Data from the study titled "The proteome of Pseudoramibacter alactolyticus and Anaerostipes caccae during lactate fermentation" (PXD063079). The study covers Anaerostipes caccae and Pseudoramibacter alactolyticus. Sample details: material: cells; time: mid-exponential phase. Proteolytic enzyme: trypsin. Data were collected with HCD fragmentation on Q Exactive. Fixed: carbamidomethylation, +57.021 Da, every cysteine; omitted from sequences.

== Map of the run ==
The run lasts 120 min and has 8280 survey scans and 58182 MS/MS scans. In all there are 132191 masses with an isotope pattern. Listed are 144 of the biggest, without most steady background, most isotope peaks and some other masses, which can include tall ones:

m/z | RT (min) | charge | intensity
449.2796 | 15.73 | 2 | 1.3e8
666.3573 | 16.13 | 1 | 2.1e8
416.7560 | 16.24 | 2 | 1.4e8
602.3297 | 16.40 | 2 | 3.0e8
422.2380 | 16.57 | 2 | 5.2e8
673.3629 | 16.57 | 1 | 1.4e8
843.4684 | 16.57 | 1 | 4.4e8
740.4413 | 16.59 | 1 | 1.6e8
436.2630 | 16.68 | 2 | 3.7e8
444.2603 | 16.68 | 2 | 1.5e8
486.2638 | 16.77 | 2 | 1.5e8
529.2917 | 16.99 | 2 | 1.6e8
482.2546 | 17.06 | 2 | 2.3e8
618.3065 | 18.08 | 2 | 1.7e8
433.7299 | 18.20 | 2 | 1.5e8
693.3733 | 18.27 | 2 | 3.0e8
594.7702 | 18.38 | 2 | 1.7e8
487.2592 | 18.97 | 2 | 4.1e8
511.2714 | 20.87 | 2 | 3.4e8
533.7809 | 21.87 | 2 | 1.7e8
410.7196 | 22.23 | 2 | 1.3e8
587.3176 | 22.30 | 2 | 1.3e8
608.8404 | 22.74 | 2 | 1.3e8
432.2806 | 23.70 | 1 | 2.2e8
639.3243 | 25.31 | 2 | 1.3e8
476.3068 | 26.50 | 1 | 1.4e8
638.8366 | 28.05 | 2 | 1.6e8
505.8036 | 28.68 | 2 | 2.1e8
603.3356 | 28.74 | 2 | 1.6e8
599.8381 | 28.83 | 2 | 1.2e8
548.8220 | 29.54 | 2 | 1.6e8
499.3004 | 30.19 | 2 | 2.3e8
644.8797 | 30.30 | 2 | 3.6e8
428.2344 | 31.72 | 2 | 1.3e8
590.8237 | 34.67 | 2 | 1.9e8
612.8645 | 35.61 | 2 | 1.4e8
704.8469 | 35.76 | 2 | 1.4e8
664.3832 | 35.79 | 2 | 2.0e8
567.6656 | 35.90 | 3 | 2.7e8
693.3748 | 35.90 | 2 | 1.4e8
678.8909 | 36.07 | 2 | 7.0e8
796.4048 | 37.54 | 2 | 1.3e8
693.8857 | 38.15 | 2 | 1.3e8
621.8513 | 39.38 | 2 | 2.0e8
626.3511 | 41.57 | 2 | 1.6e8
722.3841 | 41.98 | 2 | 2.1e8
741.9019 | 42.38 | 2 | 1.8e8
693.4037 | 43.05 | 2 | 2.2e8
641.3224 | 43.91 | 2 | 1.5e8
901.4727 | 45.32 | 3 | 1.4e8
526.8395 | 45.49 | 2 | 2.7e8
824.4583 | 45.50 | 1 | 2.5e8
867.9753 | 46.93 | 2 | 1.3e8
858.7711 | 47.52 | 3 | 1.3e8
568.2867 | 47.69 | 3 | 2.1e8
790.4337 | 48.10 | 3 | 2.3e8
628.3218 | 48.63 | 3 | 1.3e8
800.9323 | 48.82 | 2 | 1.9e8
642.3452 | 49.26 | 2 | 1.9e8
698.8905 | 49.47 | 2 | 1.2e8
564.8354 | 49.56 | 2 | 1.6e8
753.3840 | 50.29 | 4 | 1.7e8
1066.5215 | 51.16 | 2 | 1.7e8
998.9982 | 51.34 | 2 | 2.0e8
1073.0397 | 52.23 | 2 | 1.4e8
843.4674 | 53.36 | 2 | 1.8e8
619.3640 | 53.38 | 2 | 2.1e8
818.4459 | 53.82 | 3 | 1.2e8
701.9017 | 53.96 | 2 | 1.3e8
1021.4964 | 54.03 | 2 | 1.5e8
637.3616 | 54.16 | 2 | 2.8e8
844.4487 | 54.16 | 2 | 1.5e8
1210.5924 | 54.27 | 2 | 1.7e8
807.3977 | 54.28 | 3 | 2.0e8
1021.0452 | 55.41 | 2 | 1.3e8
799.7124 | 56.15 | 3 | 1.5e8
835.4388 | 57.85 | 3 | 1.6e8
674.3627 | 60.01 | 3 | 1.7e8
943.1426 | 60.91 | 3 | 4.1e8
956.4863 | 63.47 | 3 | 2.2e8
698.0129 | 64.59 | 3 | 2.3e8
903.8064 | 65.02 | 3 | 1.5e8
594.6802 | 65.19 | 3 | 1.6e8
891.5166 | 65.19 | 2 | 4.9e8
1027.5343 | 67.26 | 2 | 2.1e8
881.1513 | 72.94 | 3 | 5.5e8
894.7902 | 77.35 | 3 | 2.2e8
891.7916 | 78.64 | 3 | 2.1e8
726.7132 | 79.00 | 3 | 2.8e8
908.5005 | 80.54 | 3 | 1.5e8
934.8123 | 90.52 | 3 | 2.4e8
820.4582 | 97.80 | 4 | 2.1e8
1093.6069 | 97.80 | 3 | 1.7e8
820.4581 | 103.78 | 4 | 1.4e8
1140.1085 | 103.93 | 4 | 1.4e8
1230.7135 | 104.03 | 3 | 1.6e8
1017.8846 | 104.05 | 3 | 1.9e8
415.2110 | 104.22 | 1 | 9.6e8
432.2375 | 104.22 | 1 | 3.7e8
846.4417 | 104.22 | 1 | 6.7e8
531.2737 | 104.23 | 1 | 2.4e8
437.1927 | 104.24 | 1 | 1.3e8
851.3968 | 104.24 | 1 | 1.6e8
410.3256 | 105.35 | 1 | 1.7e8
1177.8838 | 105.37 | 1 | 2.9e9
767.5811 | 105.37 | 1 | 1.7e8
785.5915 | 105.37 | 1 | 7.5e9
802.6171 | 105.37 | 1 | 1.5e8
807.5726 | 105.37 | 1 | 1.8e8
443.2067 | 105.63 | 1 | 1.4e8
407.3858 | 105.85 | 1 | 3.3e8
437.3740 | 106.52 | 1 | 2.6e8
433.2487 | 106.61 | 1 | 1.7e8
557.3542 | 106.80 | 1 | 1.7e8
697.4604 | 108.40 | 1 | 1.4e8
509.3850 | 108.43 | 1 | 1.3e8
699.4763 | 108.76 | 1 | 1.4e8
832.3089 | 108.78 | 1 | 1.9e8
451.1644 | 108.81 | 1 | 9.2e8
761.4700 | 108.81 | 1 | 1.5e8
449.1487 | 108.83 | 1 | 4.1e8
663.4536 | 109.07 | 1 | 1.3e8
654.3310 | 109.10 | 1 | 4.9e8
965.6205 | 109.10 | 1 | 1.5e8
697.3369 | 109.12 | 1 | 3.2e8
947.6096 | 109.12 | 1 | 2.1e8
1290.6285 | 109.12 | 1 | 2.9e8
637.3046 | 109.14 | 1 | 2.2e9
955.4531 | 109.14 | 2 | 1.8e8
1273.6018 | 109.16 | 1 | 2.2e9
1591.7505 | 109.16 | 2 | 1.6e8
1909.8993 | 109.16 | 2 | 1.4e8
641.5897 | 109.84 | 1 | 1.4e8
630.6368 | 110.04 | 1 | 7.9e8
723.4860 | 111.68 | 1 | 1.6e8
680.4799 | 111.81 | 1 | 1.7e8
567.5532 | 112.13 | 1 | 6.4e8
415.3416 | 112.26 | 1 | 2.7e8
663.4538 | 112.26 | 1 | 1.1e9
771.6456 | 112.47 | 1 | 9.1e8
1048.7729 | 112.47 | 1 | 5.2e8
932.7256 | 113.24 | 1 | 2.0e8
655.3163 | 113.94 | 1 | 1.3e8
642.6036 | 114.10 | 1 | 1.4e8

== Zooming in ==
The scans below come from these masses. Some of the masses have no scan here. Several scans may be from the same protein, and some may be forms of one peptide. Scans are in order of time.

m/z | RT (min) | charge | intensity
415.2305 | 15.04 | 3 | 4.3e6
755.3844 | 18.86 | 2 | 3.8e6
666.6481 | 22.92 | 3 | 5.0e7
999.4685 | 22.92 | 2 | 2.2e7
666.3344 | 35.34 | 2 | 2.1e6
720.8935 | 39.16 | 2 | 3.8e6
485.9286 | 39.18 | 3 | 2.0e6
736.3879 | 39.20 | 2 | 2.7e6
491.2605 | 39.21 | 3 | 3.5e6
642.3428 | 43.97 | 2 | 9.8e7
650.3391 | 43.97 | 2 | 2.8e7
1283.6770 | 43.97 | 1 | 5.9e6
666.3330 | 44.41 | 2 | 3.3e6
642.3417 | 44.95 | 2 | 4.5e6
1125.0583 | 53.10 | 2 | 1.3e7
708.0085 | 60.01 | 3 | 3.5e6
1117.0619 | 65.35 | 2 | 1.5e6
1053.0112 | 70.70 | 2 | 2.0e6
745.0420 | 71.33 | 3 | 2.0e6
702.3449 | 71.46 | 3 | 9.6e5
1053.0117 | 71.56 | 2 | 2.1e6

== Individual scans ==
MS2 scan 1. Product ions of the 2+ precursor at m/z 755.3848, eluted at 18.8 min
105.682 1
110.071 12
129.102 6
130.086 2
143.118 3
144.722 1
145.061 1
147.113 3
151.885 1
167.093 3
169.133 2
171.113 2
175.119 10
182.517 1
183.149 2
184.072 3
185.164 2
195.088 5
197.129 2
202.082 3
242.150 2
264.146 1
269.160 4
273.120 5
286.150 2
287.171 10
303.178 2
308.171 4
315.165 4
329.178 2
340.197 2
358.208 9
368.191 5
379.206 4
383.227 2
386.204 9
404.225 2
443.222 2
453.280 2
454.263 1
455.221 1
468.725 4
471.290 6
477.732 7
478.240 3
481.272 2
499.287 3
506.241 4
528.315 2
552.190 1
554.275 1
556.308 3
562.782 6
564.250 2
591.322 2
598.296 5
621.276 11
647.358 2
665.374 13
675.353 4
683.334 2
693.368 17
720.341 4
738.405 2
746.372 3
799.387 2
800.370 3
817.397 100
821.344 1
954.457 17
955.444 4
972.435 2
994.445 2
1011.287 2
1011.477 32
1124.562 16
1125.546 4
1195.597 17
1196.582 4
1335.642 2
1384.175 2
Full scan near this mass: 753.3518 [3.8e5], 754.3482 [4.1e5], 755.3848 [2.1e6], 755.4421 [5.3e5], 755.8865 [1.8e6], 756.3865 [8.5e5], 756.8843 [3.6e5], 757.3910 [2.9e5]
Possible peptides:
  GSGIALGHPVGCTGAR (99%)
Source protein: Acetyl-CoA acetyltransferase (HMP0721_1667, E6MHW2)
Peaks accounted for: 110.071 -> imm(H); 143.118 -> int GI-CO; 145.061 -> b2; 167.093 -> int GH-CO; 169.133 -> int PV-CO; 171.113 -> int GI; 175.119 -> y1; 184.072 -> b3-H2O; 195.088 -> int GH; 197.129 -> int PV; 202.082 -> b3; 242.150 -> int GIA; 286.150 -> y3-NH3; 287.171 -> a4; 303.178 -> y3; 308.171 -> int LGH; 315.165 -> b4; 358.208 -> a5; 368.191 -> b5-H2O; 379.206 -> int ALGH; 386.204 -> b5; 404.225 -> y4; 468.725 -> y9-H2O^2; 471.290 -> a6; 477.732 -> y9^2; 481.272 -> b6-H2O; 499.287 -> b6; 506.241 -> y10^2; 528.315 -> a7; 554.275 -> y11-NH3^2; 556.308 -> b7; 562.782 -> y11^2; 564.250 -> y5; 598.296 -> y12^2; 621.276 -> y6; 665.374 -> a8; 675.353 -> b8-H2O; 693.368 -> b8; 720.341 -> y7; 746.372 -> prec-H2O^2; 799.387 -> y8-H2O; 800.370 -> y8-NH3; 817.397 -> y8; 954.457 -> y9; 994.445 -> y10-NH3; 1011.477 -> y10; 1124.562 -> y11; 1195.597 -> y12; 1335.642 -> b15

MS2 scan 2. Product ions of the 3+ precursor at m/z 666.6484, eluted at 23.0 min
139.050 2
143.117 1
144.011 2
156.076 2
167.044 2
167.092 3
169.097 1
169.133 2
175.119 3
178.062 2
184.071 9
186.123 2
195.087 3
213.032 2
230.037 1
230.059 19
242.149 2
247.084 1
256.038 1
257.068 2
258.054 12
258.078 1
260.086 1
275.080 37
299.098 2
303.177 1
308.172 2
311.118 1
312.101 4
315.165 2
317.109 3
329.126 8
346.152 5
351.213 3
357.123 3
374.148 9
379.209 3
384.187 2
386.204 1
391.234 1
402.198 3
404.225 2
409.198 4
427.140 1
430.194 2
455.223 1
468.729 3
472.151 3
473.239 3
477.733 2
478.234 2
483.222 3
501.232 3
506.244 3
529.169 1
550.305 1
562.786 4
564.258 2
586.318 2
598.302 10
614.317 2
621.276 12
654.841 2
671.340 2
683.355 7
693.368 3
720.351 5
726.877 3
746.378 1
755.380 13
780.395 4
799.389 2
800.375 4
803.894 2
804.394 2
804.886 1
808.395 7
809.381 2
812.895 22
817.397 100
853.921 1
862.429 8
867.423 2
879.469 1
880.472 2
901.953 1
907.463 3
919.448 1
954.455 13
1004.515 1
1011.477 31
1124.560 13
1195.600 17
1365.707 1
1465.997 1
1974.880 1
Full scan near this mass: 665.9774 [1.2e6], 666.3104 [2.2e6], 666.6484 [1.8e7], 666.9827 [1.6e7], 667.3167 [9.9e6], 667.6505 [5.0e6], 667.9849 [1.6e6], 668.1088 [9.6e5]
Relative to scan 1, this peptide measures about 488.17 Da heavier. Recurring here: scan 1's y9, y9^2, y10, y10^2, y11, y11^2, y12 and y12^2.
Possible peptides:
  CNVN[+0.9840]GSGIALGHPVGCTGAR (99%)
Source protein: Acetyl-CoA acetyltransferase (HMP0721_1667, E6MHW2)
Peaks accounted for: 167.092 -> int GH-CO; 175.119 -> y1; 195.087 -> int GH; 242.149 -> int GIA; 247.084 -> a2; 257.068 -> b2-H2O; 258.054 -> b2-NH3; 260.086 -> int N[+0.9840]GS; 275.080 -> b2; 303.177 -> y3; 308.172 -> int LGH; 315.165 -> int GSGI; 317.109 -> int N[+0.9840]GSG; 346.152 -> a3; 357.123 -> b3-NH3; 374.148 -> b3; 379.209 -> int ALGH; 404.225 -> y4; 409.198 -> y8^2; 468.729 -> y9-H2O^2; 472.151 -> b4-NH3; 477.733 -> y9^2; 506.244 -> y10^2; 529.169 -> b5-NH3; 562.786 -> y11^2; 564.258 -> y5; 598.302 -> y12^2; 621.276 -> y6; 654.841 -> y13^2; 683.355 -> y14^2; 720.351 -> y7; 726.877 -> y15^2; 746.378 -> y16-H2O^2; 755.380 -> y16^2; 799.389 -> y8-H2O; 800.375 -> y8-NH3; 803.894 -> y17-H2O^2; 804.394 -> y17-H2O^2 M+1; 812.895 -> y17^2; 817.397 -> y8; 853.921 -> y18-NH3^2; 862.429 -> y18^2; 919.448 -> y19^2; 954.455 -> y9; 1011.477 -> y10; 1124.560 -> y11; 1195.600 -> y12; 1365.707 -> y14

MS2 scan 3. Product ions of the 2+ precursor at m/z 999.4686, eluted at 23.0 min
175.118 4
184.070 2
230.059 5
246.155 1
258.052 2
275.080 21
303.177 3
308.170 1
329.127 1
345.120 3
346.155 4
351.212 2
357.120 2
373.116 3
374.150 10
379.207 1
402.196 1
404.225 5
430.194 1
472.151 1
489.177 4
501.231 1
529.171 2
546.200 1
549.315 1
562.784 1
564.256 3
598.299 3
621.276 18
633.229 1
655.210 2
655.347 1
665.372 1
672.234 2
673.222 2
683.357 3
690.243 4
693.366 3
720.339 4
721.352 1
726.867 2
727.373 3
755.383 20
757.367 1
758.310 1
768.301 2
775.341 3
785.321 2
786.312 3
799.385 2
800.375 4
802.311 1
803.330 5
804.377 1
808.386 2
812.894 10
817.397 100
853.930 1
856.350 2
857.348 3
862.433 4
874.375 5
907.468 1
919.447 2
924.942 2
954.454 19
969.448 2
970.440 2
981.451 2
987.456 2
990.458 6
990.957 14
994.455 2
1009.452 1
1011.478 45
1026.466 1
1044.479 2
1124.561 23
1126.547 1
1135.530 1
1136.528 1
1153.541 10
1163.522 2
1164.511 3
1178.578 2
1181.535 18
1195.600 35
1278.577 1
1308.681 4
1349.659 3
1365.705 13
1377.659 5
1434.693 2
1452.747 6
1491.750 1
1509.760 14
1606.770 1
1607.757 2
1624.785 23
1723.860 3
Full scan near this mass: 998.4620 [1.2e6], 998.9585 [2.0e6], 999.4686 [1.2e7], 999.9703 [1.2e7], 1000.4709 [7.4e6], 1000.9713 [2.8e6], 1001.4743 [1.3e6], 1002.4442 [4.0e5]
Same neutral mass as scan 2, in a different charge state and at about the same time. Recurring here: scan 2's y12^2, y14, y14^2, y15^2, y16^2, y17^2, y18^2 and y19^2.
Possible peptides:
  CNVN[+0.9840]GSGIALGHPVGCTGAR (99%)
Source protein: Acetyl-CoA acetyltransferase (HMP0721_1667, E6MHW2)
Peaks accounted for: 175.118 -> y1; 246.155 -> y2; 258.052 -> b2-NH3; 275.080 -> b2; 303.177 -> y3; 308.170 -> int LGH; 346.155 -> a3; 357.120 -> b3-NH3; 374.150 -> b3; 379.207 -> int ALGH; 404.225 -> y4; 472.151 -> b4-NH3; 489.177 -> b4; 529.171 -> b5-NH3; 546.200 -> b5; 562.784 -> y11^2; 564.256 -> y5; 598.299 -> y12^2; 621.276 -> y6; 633.229 -> b6; 672.234 -> b7-H2O; 673.222 -> b7-NH3; 683.357 -> y14^2; 690.243 -> b7; 720.339 -> y7; 726.867 -> y15^2; 727.373 -> y15^2 M+1; 755.383 -> y16^2; 775.341 -> a8; 785.321 -> b8-H2O; 786.312 -> b8-NH3; 799.385 -> y8-H2O; 800.375 -> y8-NH3; 803.330 -> b8; 804.377 -> y17-NH3^2; 812.894 -> y17^2; 817.397 -> y8; 856.350 -> b9-H2O; 857.348 -> b9-NH3; 862.433 -> y18^2; 874.375 -> b9; 919.447 -> y19^2; 954.454 -> y9; 969.448 -> b10-H2O; 970.440 -> b10-NH3; 987.456 -> b10; 990.458 -> prec-H2O^2; 990.957 -> prec-NH3^2; 994.455 -> y10-NH3; 1011.478 -> y10; 1026.466 -> b11-H2O; 1044.479 -> b11; 1124.561 -> y11; 1153.541 -> a12; 1163.522 -> b12-H2O; 1164.511 -> b12-NH3; 1178.578 -> y12-NH3; 1181.535 -> b12; 1195.600 -> y12; 1278.577 -> b13; 1308.681 -> y13; 1349.659 -> a14; 1365.705 -> y14; 1377.659 -> b14; 1434.693 -> b15; 1452.747 -> y15; 1491.750 -> y16-H2O; 1509.760 -> y16; 1606.770 -> y17-H2O; 1607.757 -> y17-NH3; 1624.785 -> y17; 1723.860 -> y18

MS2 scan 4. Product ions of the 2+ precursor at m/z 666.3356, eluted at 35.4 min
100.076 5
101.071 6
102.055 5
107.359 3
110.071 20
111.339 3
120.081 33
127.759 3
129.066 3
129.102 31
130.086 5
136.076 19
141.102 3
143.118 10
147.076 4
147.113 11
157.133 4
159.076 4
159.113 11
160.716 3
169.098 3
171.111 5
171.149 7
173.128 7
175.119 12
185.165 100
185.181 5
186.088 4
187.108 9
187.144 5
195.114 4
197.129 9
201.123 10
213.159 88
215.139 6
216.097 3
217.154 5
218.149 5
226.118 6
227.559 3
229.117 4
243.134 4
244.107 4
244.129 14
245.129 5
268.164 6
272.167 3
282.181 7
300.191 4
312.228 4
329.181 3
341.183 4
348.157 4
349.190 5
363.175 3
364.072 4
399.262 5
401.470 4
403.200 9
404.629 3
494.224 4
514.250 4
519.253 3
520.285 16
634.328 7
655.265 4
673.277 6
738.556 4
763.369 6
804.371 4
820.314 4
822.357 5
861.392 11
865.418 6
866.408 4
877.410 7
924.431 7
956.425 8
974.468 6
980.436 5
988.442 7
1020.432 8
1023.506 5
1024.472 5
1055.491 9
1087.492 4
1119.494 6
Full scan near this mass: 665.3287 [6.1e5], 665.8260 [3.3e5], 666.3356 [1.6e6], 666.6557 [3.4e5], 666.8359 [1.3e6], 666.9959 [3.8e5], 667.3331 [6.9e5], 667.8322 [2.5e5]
Possible peptides:
  IVVSLM[+15.9949]YEM[+31.9898]AK (45%)
Source protein: Acetyl-CoA acetyltransferase (HMP0721_1667, E6MHW2), if the peptide is right
Peaks accounted for: 102.055 -> imm(E); 129.102 -> y1-H2O; 130.086 -> y1-NH3; 136.076 -> imm(Y); 147.113 -> y1; 185.165 -> a2; 201.123 -> y2-NH3; 213.159 -> b2; 218.149 -> y2; 282.181 -> int VSL-H2O; 300.191 -> int VSL; 312.228 -> b3; 348.157 -> int SLM[+15.9949]; 399.262 -> b4; 634.328 -> prec-CH4SO^2; 655.265 -> y5-H2O; 673.277 -> y5; 820.314 -> y6; 1020.432 -> y8; 1119.494 -> y9

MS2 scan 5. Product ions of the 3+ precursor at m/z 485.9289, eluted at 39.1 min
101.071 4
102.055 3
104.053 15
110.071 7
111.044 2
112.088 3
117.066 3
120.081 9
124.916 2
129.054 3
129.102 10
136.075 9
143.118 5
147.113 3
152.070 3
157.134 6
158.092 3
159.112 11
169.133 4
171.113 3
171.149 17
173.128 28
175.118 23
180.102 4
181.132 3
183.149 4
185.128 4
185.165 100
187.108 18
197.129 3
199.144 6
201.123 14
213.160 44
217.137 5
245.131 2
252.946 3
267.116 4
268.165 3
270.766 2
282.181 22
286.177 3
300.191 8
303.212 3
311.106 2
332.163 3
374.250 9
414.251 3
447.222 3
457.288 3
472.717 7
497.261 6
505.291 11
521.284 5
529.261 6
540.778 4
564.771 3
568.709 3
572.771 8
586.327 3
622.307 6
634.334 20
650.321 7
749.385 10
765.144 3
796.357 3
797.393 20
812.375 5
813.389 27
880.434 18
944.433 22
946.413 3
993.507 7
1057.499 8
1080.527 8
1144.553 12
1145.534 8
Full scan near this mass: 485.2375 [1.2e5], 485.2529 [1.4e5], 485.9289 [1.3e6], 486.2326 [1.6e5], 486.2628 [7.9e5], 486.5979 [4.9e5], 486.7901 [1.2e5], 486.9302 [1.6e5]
Possible peptides:
  IVVSLMYEM[+15.9949]AKR (70%)
  IVVSLM[+15.9949]YEMAKR (25%)
The peaks do not settle the modification site.
Source protein: Acetyl-CoA acetyltransferase (HMP0721_1667, E6MHW2)
Peaks accounted for (top candidate): 102.055 -> imm(E); 104.053 -> imm(M); 112.088 -> imm(R-NH3); 136.075 -> imm(Y); 158.092 -> y1-NH3; 159.112 -> int VS-CO; 171.149 -> int VV-CO; 173.128 -> int SL-CO; 175.118 -> y1; 185.165 -> a2; 187.108 -> int VS; 199.144 -> int VV; 201.123 -> int SL; 213.160 -> b2; 217.137 -> int LM-CO; 245.131 -> int LM; 268.165 -> int VVS-H2O; 282.181 -> int VSL-H2O; 286.177 -> int VVS; 300.191 -> int VSL; 303.212 -> y2; 332.163 -> int SLM; 374.250 -> y3; 457.288 -> y4-CH4SO; 472.717 -> y7^2; 497.261 -> y8-CH4SO^2; 521.284 -> y4; 529.261 -> y8^2; 540.778 -> y9-CH4SO^2; 572.771 -> y9^2; 586.327 -> y5-CH4SO; 622.307 -> y10^2; 650.321 -> y5; 796.357 -> y6-NH3; 813.389 -> y6; 880.434 -> y7-CH4SO; 944.433 -> y7; 1057.499 -> y8; 1144.553 -> y9

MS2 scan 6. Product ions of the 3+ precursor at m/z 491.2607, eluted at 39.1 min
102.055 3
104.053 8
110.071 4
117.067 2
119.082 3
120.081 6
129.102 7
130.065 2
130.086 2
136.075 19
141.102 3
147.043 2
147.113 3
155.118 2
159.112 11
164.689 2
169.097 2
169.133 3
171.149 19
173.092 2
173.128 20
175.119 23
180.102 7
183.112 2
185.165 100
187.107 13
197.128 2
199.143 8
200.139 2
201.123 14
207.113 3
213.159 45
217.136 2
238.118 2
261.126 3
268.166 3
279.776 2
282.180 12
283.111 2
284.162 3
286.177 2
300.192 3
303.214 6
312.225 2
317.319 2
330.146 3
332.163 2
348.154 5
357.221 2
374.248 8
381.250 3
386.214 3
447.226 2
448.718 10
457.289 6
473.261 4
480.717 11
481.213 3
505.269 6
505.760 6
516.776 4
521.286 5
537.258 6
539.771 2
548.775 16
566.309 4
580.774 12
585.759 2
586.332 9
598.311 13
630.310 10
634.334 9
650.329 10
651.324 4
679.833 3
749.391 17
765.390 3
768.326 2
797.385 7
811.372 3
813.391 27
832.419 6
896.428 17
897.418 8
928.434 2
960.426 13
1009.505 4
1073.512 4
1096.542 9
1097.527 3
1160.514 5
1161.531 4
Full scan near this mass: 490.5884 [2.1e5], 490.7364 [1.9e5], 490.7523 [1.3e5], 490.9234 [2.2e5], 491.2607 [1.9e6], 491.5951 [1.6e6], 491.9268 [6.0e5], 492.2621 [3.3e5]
Possible peptides:
  IVVSLM[+15.9949]YEM[+15.9949]AKR (99%)
Source protein: Acetyl-CoA acetyltransferase (HMP0721_1667, E6MHW2)
Peaks accounted for: 102.055 -> imm(E); 104.053 -> imm(M); 136.075 -> imm(Y); 159.112 -> int VS-CO; 169.097 -> int VS-H2O; 171.149 -> int VV-CO; 173.128 -> int SL-CO; 175.119 -> y1; 183.112 -> int SL-H2O; 185.165 -> a2; 187.107 -> int VS; 199.143 -> int VV; 200.139 -> int AK; 201.123 -> int SL; 213.159 -> b2; 261.126 -> int LM[+15.9949]; 268.166 -> int VVS-H2O; 282.180 -> int VSL-H2O; 286.177 -> int VVS; 300.192 -> int VSL; 303.214 -> y2; 312.225 -> b3; 357.221 -> y3-NH3; 374.248 -> y3; 381.250 -> b4-H2O; 447.226 -> int VSLM[+15.9949]; 448.718 -> y7-CH4SO^2; 457.289 -> y4-CH4SO; 480.717 -> y7^2; 521.286 -> y4; 537.258 -> y8^2; 548.775 -> y9-CH4SO^2; 580.774 -> y9^2; 586.332 -> y5-CH4SO; 598.311 -> y10-CH4SO^2; 630.310 -> y10^2; 650.329 -> y5; 749.391 -> y6-CH4SO; 813.391 -> y6; 896.428 -> y7-CH4SO; 960.426 -> y7; 1009.505 -> y8-CH4SO; 1073.512 -> y8; 1096.542 -> y9-CH4SO

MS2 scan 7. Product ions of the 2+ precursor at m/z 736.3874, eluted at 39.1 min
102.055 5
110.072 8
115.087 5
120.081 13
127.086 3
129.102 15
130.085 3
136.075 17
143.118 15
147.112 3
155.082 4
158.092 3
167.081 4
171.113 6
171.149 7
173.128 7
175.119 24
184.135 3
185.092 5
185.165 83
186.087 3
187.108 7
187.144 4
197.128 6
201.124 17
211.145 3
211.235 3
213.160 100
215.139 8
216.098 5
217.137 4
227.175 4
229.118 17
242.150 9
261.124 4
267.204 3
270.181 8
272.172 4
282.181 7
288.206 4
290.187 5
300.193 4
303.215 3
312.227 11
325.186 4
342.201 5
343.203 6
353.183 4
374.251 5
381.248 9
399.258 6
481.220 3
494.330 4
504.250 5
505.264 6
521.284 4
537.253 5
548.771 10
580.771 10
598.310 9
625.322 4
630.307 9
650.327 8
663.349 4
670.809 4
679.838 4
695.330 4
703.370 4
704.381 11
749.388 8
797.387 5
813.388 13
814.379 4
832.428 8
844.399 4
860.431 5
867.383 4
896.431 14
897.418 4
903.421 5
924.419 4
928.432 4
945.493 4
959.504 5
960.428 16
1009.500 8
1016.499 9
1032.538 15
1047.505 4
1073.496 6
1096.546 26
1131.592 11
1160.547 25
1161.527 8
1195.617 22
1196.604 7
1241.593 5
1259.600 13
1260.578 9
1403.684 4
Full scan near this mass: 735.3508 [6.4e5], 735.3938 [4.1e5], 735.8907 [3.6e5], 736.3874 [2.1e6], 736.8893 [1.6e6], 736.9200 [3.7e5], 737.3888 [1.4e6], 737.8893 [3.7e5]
The same neutral mass as scan 6, at another charge and at about the same time. Shared peaks include that scan's y4, y5, y6, y7, y8, y8^2, y9^2 and y10^2.
Possible peptides:
  IVVSLM[+15.9949]YEM[+15.9949]AKR (99%)
Source protein: Acetyl-CoA acetyltransferase (HMP0721_1667, E6MHW2)
Peaks accounted for: 102.055 -> imm(E); 136.075 -> imm(Y); 158.092 -> y1-NH3; 173.128 -> int SL-CO; 175.119 -> y1; 185.165 -> a2; 187.108 -> int VS; 201.124 -> int SL; 213.160 -> b2; 261.124 -> int LM[+15.9949]; 303.215 -> y2; 312.227 -> b3; 374.251 -> y3; 381.248 -> b4-H2O; 399.258 -> b4; 494.330 -> b5-H2O; 504.250 -> y4-NH3; 521.284 -> y4; 537.253 -> y8^2; 548.771 -> y9-CH4SO^2; 580.771 -> y9^2; 598.310 -> y10-CH4SO^2; 630.307 -> y10^2; 650.327 -> y5; 679.838 -> y11^2; 704.381 -> prec-CH4SO^2; 749.388 -> y6-CH4SO; 813.388 -> y6; 896.431 -> y7-CH4SO; 960.428 -> y7; 1073.496 -> y8; 1096.546 -> y9-CH4SO; 1160.547 -> y9; 1195.617 -> y10-CH4SO; 1241.593 -> y10-H2O; 1259.600 -> y10

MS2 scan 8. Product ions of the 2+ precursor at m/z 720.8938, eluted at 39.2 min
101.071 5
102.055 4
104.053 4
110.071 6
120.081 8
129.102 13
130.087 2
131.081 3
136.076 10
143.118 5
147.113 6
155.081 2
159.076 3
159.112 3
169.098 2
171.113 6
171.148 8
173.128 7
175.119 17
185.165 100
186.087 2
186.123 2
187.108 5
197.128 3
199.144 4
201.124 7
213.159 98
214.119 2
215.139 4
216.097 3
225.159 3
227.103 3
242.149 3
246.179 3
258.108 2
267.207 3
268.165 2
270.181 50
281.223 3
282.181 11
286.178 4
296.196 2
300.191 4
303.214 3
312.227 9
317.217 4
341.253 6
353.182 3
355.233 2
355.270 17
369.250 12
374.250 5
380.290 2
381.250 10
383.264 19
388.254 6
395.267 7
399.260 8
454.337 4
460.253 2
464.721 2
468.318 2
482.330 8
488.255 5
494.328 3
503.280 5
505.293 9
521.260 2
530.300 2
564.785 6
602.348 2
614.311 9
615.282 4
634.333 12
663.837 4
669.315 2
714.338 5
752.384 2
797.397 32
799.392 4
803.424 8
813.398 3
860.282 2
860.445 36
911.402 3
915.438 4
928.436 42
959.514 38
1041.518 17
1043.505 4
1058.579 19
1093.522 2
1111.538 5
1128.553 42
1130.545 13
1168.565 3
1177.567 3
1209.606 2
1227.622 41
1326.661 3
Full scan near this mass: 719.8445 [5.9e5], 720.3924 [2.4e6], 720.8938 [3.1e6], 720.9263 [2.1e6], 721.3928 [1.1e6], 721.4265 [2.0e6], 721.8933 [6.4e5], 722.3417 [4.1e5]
Possible peptides:
  IVVSLMYEMAKR via the M+1 peak (99%)
Source protein: Acetyl-CoA acetyltransferase (HMP0721_1667, E6MHW2)
Peaks accounted for: 102.055 -> imm(E); 104.053 -> imm(M); 136.076 -> imm(Y); 159.112 -> int VS-CO; 169.098 -> int VS-H2O; 171.148 -> int VV-CO; 173.128 -> int SL-CO; 175.119 -> y1; 185.165 -> a2; 187.108 -> int VS; 199.144 -> int VV; 201.124 -> int SL; 213.159 -> b2; 268.165 -> int VVS-H2O; 282.181 -> int VSL-H2O; 286.178 -> int VVS; 300.191 -> int VSL; 303.214 -> y2; 312.227 -> b3; 374.250 -> y3; 381.250 -> b4-H2O; 399.260 -> b4; 464.721 -> y7^2; 494.328 -> b5-H2O; 505.293 -> y4; 521.260 -> y8^2; 564.785 -> y9^2; 614.311 -> y10^2; 634.333 -> y5; 797.397 -> y6; 911.402 -> y7-NH3; 928.436 -> y7; 1041.518 -> y8; 1111.538 -> y9-NH3; 1128.553 -> y9; 1209.606 -> y10-H2O; 1227.622 -> y10

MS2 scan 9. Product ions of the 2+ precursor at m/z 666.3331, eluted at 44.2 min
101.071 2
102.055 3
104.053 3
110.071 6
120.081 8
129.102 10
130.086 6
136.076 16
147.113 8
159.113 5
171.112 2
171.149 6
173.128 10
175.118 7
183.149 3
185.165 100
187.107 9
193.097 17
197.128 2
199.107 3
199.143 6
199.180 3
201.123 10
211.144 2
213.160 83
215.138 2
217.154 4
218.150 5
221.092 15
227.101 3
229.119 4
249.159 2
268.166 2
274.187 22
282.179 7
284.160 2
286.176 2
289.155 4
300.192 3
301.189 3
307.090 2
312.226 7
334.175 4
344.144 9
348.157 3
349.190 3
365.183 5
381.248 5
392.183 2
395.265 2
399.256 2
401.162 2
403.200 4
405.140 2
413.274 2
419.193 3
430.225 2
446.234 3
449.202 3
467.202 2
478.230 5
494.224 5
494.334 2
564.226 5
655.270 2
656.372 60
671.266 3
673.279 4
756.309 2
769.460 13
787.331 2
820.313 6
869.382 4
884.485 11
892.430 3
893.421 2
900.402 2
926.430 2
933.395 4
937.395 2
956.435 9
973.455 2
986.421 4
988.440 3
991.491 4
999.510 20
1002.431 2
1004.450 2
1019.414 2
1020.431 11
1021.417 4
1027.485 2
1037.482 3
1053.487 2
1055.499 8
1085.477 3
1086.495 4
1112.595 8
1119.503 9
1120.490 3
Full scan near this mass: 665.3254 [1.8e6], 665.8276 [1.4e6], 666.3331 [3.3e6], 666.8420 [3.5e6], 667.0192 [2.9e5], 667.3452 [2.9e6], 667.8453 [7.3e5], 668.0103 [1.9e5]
Against scan 7, this peptide measures about 140.11 Da lighter. Shared peaks include that scan's b2, b3 and b4. Shifted by that mass, divided by the ion's charge: scan 7's y7 to 820.313 (y6 here), y8 to 933.395 (y7 here), y8^2 to 467.202 (y7^2 here), y9 to 1020.431 (y8 here), y10 to 1119.503 (y9 here).
Possible peptides:
  IVVSLM[+31.9898]YEM[+15.9949]AK (85%)
Source protein: Acetyl-CoA acetyltransferase (HMP0721_1667, E6MHW2)
Peaks accounted for: 102.055 -> imm(E); 104.053 -> imm(M); 129.102 -> y1-H2O; 130.086 -> y1-NH3; 136.076 -> imm(Y); 147.113 -> y1; 159.113 -> int VS-CO; 171.149 -> int VV-CO; 185.165 -> a2; 187.107 -> int VS; 199.143 -> int VV; 201.123 -> y2-NH3; 213.160 -> b2; 218.150 -> y2; 268.166 -> int VVS-H2O; 282.179 -> int VSL-H2O; 286.176 -> int VVS; 300.192 -> int VSL; 312.226 -> b3; 348.157 -> y3-NH3; 365.183 -> y3; 381.248 -> b4-H2O; 399.256 -> b4; 430.225 -> y4-CH4SO; 467.202 -> y7^2; 494.224 -> y4; 494.334 -> b5-H2O; 820.313 -> y6; 933.395 -> y7; 956.435 -> y8-CH4SO; 1002.431 -> y8-H2O; 1020.431 -> y8; 1055.499 -> y9-CH4SO; 1119.503 -> y9

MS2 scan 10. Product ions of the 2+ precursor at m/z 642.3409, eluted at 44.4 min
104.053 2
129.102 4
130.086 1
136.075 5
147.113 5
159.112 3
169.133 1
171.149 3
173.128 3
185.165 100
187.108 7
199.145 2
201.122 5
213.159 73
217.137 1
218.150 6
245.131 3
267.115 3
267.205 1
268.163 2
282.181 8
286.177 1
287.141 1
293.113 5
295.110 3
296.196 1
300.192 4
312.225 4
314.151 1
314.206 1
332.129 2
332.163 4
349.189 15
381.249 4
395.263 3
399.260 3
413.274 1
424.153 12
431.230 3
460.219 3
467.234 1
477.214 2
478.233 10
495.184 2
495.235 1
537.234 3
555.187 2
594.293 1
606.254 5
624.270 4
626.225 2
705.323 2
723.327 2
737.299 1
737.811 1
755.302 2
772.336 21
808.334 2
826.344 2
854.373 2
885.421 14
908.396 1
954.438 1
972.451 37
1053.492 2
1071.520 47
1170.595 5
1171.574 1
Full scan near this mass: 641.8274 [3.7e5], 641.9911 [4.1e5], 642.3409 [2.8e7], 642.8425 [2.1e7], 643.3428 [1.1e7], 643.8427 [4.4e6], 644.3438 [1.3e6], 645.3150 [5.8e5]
Relative to scan 9, this peptide measures about 47.98 Da lighter. Shared peaks include that scan's b2, b3, b4, y1 and y2. Moved by the same mass: that scan's y6 to 772.336, y7 to 885.421, y8 to 972.451, y9 to 1071.520.
Possible peptides:
  IVVSLMYEMAK (99%)
Source protein: Acetyl-CoA acetyltransferase (HMP0721_1667, E6MHW2)
Peaks accounted for: 104.053 -> imm(M); 129.102 -> y1-H2O; 130.086 -> y1-NH3; 136.075 -> imm(Y); 147.113 -> y1; 159.112 -> int VS-CO; 171.149 -> int VV-CO; 185.165 -> a2; 187.108 -> int VS; 199.145 -> int VV; 201.122 -> y2-NH3; 213.159 -> b2; 217.137 -> int LM-CO; 218.150 -> y2; 245.131 -> int LM; 267.115 -> int MY-CO; 268.163 -> int VVS-H2O; 282.181 -> int VSL-H2O; 286.177 -> int VVS; 293.113 -> int YE; 295.110 -> int MY; 300.192 -> int VSL; 312.225 -> b3; 332.129 -> int EMA; 332.163 -> y3-NH3; 349.189 -> y3; 381.249 -> b4-H2O; 399.260 -> b4; 424.153 -> int MYE; 431.230 -> int VSLM; 460.219 -> y4-H2O; 478.233 -> y4; 537.234 -> int LMYE; 624.270 -> y5-NH3; 772.336 -> y6; 885.421 -> y7; 954.438 -> y8-H2O; 972.451 -> y8; 1071.520 -> y9; 1170.595 -> y10

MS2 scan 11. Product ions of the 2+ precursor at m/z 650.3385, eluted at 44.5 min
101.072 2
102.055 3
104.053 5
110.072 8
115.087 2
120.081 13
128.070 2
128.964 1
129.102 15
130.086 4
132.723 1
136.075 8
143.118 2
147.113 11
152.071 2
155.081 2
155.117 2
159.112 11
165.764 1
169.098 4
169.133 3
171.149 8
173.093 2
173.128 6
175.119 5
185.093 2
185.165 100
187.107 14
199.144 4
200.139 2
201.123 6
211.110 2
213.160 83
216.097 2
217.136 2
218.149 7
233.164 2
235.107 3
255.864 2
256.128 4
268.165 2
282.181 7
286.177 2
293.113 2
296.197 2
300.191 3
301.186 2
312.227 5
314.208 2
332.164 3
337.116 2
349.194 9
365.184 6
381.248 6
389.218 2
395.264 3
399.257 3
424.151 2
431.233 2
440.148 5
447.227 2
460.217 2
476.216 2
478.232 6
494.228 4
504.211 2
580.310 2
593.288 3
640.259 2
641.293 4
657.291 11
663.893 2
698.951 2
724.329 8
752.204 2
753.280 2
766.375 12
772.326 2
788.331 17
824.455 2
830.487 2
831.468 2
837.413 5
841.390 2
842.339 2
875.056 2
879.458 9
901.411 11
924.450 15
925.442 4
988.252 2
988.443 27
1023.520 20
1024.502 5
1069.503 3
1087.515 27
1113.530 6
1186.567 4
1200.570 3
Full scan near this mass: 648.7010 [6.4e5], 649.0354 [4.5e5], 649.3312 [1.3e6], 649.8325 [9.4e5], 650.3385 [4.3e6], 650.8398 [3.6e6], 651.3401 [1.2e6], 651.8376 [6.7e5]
Against scan 10, the neutral mass is about 16.00 Da heavier. Recurring here: scan 10's b2, b3, b4, y1 and y2. Shifted by that mass: that scan's y3 to 365.184, y4 to 494.228, y6 to 788.331, y7 to 901.411, y8 to 988.443.
Possible peptides:
  IVVSLMYEM[+15.9949]AK (75%)
  IVVSLM[+15.9949]YEMAK (20%)
The peaks do not settle the modification site.
Source protein: Acetyl-CoA acetyltransferase (HMP0721_1667, E6MHW2)
Peaks accounted for (top candidate): 102.055 -> imm(E); 104.053 -> imm(M); 129.102 -> y1-H2O; 130.086 -> y1-NH3; 136.075 -> imm(Y); 147.113 -> y1; 159.112 -> int VS-CO; 169.098 -> int VS-H2O; 171.149 -> int VV-CO; 185.165 -> a2; 187.107 -> int VS; 199.144 -> int VV; 200.139 -> y2-H2O; 201.123 -> y2-NH3; 213.160 -> b2; 218.149 -> y2; 268.165 -> int VVS-H2O; 282.181 -> int VSL-H2O; 286.177 -> int VVS; 293.113 -> int YE; 300.191 -> int VSL; 301.186 -> y3-CH4SO; 312.227 -> b3; 332.164 -> int SLM; 365.184 -> y3; 381.248 -> b4-H2O; 399.257 -> b4; 424.151 -> int MYE; 431.233 -> int VSLM; 440.148 -> int YEM[+15.9949]; 476.216 -> y4-H2O; 494.228 -> y4; 593.288 -> y5-CH4SO; 640.259 -> y5-NH3; 657.291 -> y5; 724.329 -> y6-CH4SO; 788.331 -> y6; 837.413 -> y7-CH4SO; 901.411 -> y7; 924.450 -> y8-CH4SO; 988.443 -> y8; 1023.520 -> y9-CH4SO; 1069.503 -> y9-H2O; 1087.515 -> y9; 1186.567 -> y10

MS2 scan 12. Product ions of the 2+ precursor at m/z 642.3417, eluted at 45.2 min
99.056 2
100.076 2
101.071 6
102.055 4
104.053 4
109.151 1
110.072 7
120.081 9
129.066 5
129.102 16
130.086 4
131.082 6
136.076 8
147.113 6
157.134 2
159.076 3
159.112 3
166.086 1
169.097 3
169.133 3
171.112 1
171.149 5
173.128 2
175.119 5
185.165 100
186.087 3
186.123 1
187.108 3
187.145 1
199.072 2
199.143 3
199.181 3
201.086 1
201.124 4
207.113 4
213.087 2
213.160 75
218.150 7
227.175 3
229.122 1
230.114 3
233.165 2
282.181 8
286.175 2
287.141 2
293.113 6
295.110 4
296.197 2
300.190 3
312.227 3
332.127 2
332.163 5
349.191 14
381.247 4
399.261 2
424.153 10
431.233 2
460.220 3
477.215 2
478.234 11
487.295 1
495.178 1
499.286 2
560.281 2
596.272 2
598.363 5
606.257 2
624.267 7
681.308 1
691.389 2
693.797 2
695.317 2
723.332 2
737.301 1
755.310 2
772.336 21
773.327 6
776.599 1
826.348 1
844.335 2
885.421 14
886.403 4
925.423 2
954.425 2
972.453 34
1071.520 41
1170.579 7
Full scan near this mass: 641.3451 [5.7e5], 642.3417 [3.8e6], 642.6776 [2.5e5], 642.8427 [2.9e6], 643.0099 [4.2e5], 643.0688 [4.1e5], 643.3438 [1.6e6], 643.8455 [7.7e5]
The same precursor as scan 10. The peaks in common include scan 10's y2, y3, y4, y6, y7, y8, y9 and y10.
Possible peptides:
  IVVSLMYEMAK (99%)
Source protein: Acetyl-CoA acetyltransferase (HMP0721_1667, E6MHW2)
Peaks accounted for: 102.055 -> imm(E); 104.053 -> imm(M); 129.102 -> y1-H2O; 130.086 -> y1-NH3; 136.076 -> imm(Y); 147.113 -> y1; 159.112 -> int VS-CO; 169.097 -> int VS-H2O; 171.149 -> int VV-CO; 185.165 -> a2; 187.108 -> int VS; 199.143 -> int VV; 201.124 -> y2-NH3; 213.160 -> b2; 218.150 -> y2; 282.181 -> int VSL-H2O; 286.175 -> int VVS; 293.113 -> int YE; 295.110 -> int MY; 300.190 -> int VSL; 312.227 -> b3; 332.127 -> int EMA; 332.163 -> y3-NH3; 349.191 -> y3; 381.247 -> b4-H2O; 399.261 -> b4; 424.153 -> int MYE; 431.233 -> int VSLM; 460.220 -> y4-H2O; 478.234 -> y4; 624.267 -> y5-NH3; 755.310 -> y6-NH3; 772.336 -> y6; 885.421 -> y7; 972.453 -> y8; 1071.520 -> y9; 1170.579 -> y10

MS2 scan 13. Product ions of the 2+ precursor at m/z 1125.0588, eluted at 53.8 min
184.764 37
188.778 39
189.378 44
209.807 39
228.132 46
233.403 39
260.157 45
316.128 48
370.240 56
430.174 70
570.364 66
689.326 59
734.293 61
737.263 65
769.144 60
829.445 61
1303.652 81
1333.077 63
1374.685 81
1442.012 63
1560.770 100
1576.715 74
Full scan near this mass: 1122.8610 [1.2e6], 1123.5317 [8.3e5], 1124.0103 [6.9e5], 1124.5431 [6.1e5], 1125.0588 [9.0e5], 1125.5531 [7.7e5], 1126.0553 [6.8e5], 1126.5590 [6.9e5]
Possible peptides:
  KGLASLCVGGGM[+15.9949]GVASVWENLQ (90%)
Source protein: Acetyl-CoA acetyltransferase (HMP0721_1667, E6MHW2)
Peaks accounted for: 228.132 -> int NL; 260.157 -> y2; 316.128 -> int WE; 370.240 -> b4; 570.364 -> b6; 689.326 -> y5; 829.445 -> b8; 1303.652 -> b14; 1374.685 -> b15; 1560.770 -> b17

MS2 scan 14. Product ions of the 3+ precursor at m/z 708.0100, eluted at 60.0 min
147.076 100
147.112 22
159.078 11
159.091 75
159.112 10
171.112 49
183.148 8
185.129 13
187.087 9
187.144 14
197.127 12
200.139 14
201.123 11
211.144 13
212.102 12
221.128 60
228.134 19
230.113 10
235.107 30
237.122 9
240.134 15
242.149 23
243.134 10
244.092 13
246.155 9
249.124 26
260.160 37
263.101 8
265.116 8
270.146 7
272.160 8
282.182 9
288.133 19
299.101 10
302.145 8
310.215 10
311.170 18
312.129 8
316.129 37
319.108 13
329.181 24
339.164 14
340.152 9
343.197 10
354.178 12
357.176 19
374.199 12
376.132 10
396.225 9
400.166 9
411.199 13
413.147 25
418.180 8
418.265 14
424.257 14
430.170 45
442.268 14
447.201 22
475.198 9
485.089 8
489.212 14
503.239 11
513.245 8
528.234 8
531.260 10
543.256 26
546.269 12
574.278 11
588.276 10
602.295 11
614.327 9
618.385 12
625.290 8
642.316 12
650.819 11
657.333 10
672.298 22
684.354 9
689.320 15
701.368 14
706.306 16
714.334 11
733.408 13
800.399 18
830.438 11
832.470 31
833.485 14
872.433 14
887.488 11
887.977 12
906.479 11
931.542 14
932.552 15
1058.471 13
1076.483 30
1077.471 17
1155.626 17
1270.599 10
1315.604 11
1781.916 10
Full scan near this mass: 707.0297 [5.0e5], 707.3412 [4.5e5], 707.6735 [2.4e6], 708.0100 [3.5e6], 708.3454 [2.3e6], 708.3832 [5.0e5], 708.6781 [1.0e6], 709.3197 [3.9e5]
Possible peptides:
  GLASLCVGGGM[+15.9949]GVASVWENLQ via the M+1 peak (99%)
Source protein: Acetyl-CoA acetyltransferase (HMP0721_1667, E6MHW2)
Peaks accounted for: 147.076 -> y1; 159.091 -> imm(W); 171.112 -> b2; 228.134 -> int GVA; 242.149 -> b3; 243.134 -> y2-NH3; 260.160 -> y2; 272.160 -> int LAS; 311.170 -> b4-H2O; 319.108 -> int GGGM[+15.9949]; 329.181 -> b4; 357.176 -> y3-NH3; 374.199 -> y3; 424.257 -> b5-H2O; 430.170 -> int WEN; 442.268 -> b5; 543.256 -> int WENL; 602.295 -> b6; 672.298 -> y5-NH3; 689.320 -> y5; 701.368 -> b7; 872.433 -> b10; 1058.471 -> b12-H2O; 1076.483 -> b12; 1315.604 -> b15-H2O

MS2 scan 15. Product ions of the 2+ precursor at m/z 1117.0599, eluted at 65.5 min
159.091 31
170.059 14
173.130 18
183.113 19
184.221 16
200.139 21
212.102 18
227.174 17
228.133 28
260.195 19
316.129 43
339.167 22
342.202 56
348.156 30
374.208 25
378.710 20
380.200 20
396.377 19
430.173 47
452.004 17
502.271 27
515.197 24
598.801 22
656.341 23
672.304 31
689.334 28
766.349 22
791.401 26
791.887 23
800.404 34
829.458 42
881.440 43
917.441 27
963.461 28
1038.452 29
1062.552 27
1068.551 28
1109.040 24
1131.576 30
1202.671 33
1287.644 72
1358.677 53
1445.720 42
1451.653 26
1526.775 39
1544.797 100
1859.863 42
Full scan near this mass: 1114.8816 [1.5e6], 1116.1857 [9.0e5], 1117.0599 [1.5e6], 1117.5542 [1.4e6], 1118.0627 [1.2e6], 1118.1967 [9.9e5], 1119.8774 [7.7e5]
Against scan 13, the neutral mass is about 16.00 Da lighter. The peaks in common include scan 13's b8 and y5. Shifted by that mass: that scan's b14 to 1287.644, b15 to 1358.677, b17 to 1544.797.
Possible peptides:
  KGLASLCVGGGMGVASVWENLQ (90%)
Source protein: Acetyl-CoA acetyltransferase (HMP0721_1667, E6MHW2)
Peaks accounted for: 159.091 -> imm(W); 228.133 -> int GVA; 374.208 -> y3; 430.173 -> int WEN; 672.304 -> y5-NH3; 689.334 -> y5; 829.458 -> b8; 1131.576 -> b12; 1287.644 -> b14; 1358.677 -> b15; 1445.720 -> b16; 1526.775 -> b17-H2O; 1544.797 -> b17

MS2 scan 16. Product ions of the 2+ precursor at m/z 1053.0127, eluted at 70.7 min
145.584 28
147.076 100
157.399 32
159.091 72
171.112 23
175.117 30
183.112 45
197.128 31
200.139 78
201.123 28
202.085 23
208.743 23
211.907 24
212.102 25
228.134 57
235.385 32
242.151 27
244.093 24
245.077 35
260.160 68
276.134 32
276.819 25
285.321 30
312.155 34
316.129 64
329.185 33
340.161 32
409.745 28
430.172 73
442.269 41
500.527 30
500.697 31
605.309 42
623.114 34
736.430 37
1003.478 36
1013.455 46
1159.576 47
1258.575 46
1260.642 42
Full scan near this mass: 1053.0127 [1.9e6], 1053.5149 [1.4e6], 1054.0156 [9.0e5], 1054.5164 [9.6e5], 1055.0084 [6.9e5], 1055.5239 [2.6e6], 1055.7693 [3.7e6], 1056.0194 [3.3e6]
Possible peptides:
  GLASLCVGGGMGVASVWENLQ (90%)
Source protein: Acetyl-CoA acetyltransferase (HMP0721_1667, E6MHW2)
Peaks accounted for: 147.076 -> y1; 159.091 -> imm(W); 171.112 -> b2; 228.134 -> int GVA; 242.151 -> b3; 260.160 -> y2; 329.185 -> b4; 430.172 -> int WEN; 442.269 -> b5; 1003.478 -> b11; 1159.576 -> b13

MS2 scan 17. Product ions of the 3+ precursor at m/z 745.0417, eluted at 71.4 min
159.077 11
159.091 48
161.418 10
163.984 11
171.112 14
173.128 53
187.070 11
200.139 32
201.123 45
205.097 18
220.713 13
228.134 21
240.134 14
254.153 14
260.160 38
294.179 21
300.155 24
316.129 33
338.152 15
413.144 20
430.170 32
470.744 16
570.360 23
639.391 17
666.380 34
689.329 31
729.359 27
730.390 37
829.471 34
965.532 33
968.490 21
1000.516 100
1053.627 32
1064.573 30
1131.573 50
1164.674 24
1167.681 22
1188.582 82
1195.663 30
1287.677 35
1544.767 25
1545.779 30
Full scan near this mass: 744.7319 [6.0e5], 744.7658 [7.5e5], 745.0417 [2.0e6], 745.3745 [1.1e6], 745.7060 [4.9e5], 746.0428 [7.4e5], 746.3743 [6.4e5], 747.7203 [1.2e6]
The same neutral mass as scan 15, at another charge, but 6 min later. Recurring here: scan 15's b8, b12, b17 and y5.
Possible peptides:
  KGLASLCVGGGMGVASVWENLQ (90%)
Source protein: Acetyl-CoA acetyltransferase (HMP0721_1667, E6MHW2)
Peaks accounted for: 159.077 -> int AS; 159.091 -> imm(W); 171.112 -> int GL; 173.128 -> int SL-CO; 200.139 -> int NL-CO; 201.123 -> int SL; 228.134 -> int NL; 260.160 -> y2; 316.129 -> int WE; 430.170 -> int WEN; 570.360 -> b6; 689.329 -> y5; 730.390 -> b7; 829.471 -> b8; 1000.516 -> b11; 1131.573 -> b12; 1188.582 -> b13; 1287.677 -> b14; 1544.767 -> b17; 1545.779 -> b17 M+1

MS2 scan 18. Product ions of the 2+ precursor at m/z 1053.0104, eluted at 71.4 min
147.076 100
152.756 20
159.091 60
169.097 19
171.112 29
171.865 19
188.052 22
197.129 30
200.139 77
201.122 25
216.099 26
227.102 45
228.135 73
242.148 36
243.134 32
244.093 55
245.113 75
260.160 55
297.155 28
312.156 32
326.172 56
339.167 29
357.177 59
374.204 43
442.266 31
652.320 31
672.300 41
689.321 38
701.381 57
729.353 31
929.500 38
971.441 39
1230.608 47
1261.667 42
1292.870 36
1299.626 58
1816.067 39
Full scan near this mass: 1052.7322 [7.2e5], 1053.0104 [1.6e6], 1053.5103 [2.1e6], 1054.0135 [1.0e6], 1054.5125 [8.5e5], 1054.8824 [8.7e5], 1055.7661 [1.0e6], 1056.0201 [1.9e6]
Same precursor as scan 16. Shared peaks include scan 16's b2, b3, b5, y1 and y2.
Possible peptides:
  GLASLCVGGGMGVASVWENLQ (90%)
Source protein: Acetyl-CoA acetyltransferase (HMP0721_1667, E6MHW2)
Peaks accounted for: 147.076 -> y1; 159.091 -> imm(W); 171.112 -> b2; 200.139 -> int NL-CO; 201.122 -> int SL; 216.099 -> int EN-CO; 228.135 -> int NL; 242.148 -> b3; 243.134 -> y2-NH3; 244.093 -> int EN; 260.160 -> y2; 357.177 -> y3-NH3; 374.204 -> y3; 442.266 -> b5; 672.300 -> y5-NH3; 689.321 -> y5; 1230.608 -> b14; 1299.626 -> b15-H2O

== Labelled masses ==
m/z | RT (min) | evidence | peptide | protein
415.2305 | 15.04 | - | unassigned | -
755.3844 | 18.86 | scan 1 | GSGIALGHPVGCTGAR | Acetyl-CoA acetyltransferase (E6MHW2)
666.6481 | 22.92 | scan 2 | CNVN[+0.9840]GSGIALGHPVGCTGAR | Acetyl-CoA acetyltransferase (E6MHW2)
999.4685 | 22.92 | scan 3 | CNVN[+0.9840]GSGIALGHPVGCTGAR | Acetyl-CoA acetyltransferase (E6MHW2)
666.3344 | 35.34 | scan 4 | IVVSLM[+15.9949]YEM[+31.9898]AK (only a guess) | Acetyl-CoA acetyltransferase (E6MHW2), if the peptide is right
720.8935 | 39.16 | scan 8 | IVVSLMYEMAKR via the M+1 peak | Acetyl-CoA acetyltransferase (E6MHW2)
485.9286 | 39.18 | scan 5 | IVVSLMYEM[+15.9949]AKR (site uncertain) | Acetyl-CoA acetyltransferase (E6MHW2)
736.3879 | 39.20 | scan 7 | IVVSLM[+15.9949]YEM[+15.9949]AKR | Acetyl-CoA acetyltransferase (E6MHW2)
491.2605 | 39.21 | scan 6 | IVVSLM[+15.9949]YEM[+15.9949]AKR | Acetyl-CoA acetyltransferase (E6MHW2)
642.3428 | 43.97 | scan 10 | IVVSLMYEMAK | Acetyl-CoA acetyltransferase (E6MHW2)
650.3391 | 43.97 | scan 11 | IVVSLMYEM[+15.9949]AK (site uncertain) | Acetyl-CoA acetyltransferase (E6MHW2)
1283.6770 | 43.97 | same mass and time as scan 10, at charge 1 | IVVSLMYEMAK | Acetyl-CoA acetyltransferase (E6MHW2)
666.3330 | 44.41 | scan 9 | IVVSLM[+31.9898]YEM[+15.9949]AK | Acetyl-CoA acetyltransferase (E6MHW2)
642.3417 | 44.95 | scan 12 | IVVSLMYEMAK | Acetyl-CoA acetyltransferase (E6MHW2)
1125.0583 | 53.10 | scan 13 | KGLASLCVGGGM[+15.9949]GVASVWENLQ | Acetyl-CoA acetyltransferase (E6MHW2)
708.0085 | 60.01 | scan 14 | GLASLCVGGGM[+15.9949]GVASVWENLQ via the M+1 peak | Acetyl-CoA acetyltransferase (E6MHW2)
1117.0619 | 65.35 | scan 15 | KGLASLCVGGGMGVASVWENLQ | Acetyl-CoA acetyltransferase (E6MHW2)
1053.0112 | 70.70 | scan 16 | GLASLCVGGGMGVASVWENLQ | Acetyl-CoA acetyltransferase (E6MHW2)
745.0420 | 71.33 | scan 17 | KGLASLCVGGGMGVASVWENLQ | Acetyl-CoA acetyltransferase (E6MHW2)
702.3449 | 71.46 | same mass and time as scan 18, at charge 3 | GLASLCVGGGMGVASVWENLQ | Acetyl-CoA acetyltransferase (E6MHW2)
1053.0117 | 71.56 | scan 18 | GLASLCVGGGMGVASVWENLQ | Acetyl-CoA acetyltransferase (E6MHW2)

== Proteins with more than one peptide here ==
- Scans 1, 2, 3, 5, 6, 7, 8, 9, 10, 11, 12, 13, 14, 15, 16, 17 and 18: 6 peptides of Acetyl-CoA acetyltransferase (HMP0721_1667, E6MHW2). These scans cover residues 343-374 and 378-399 of its 399 residues. Scan 4 may belong here too.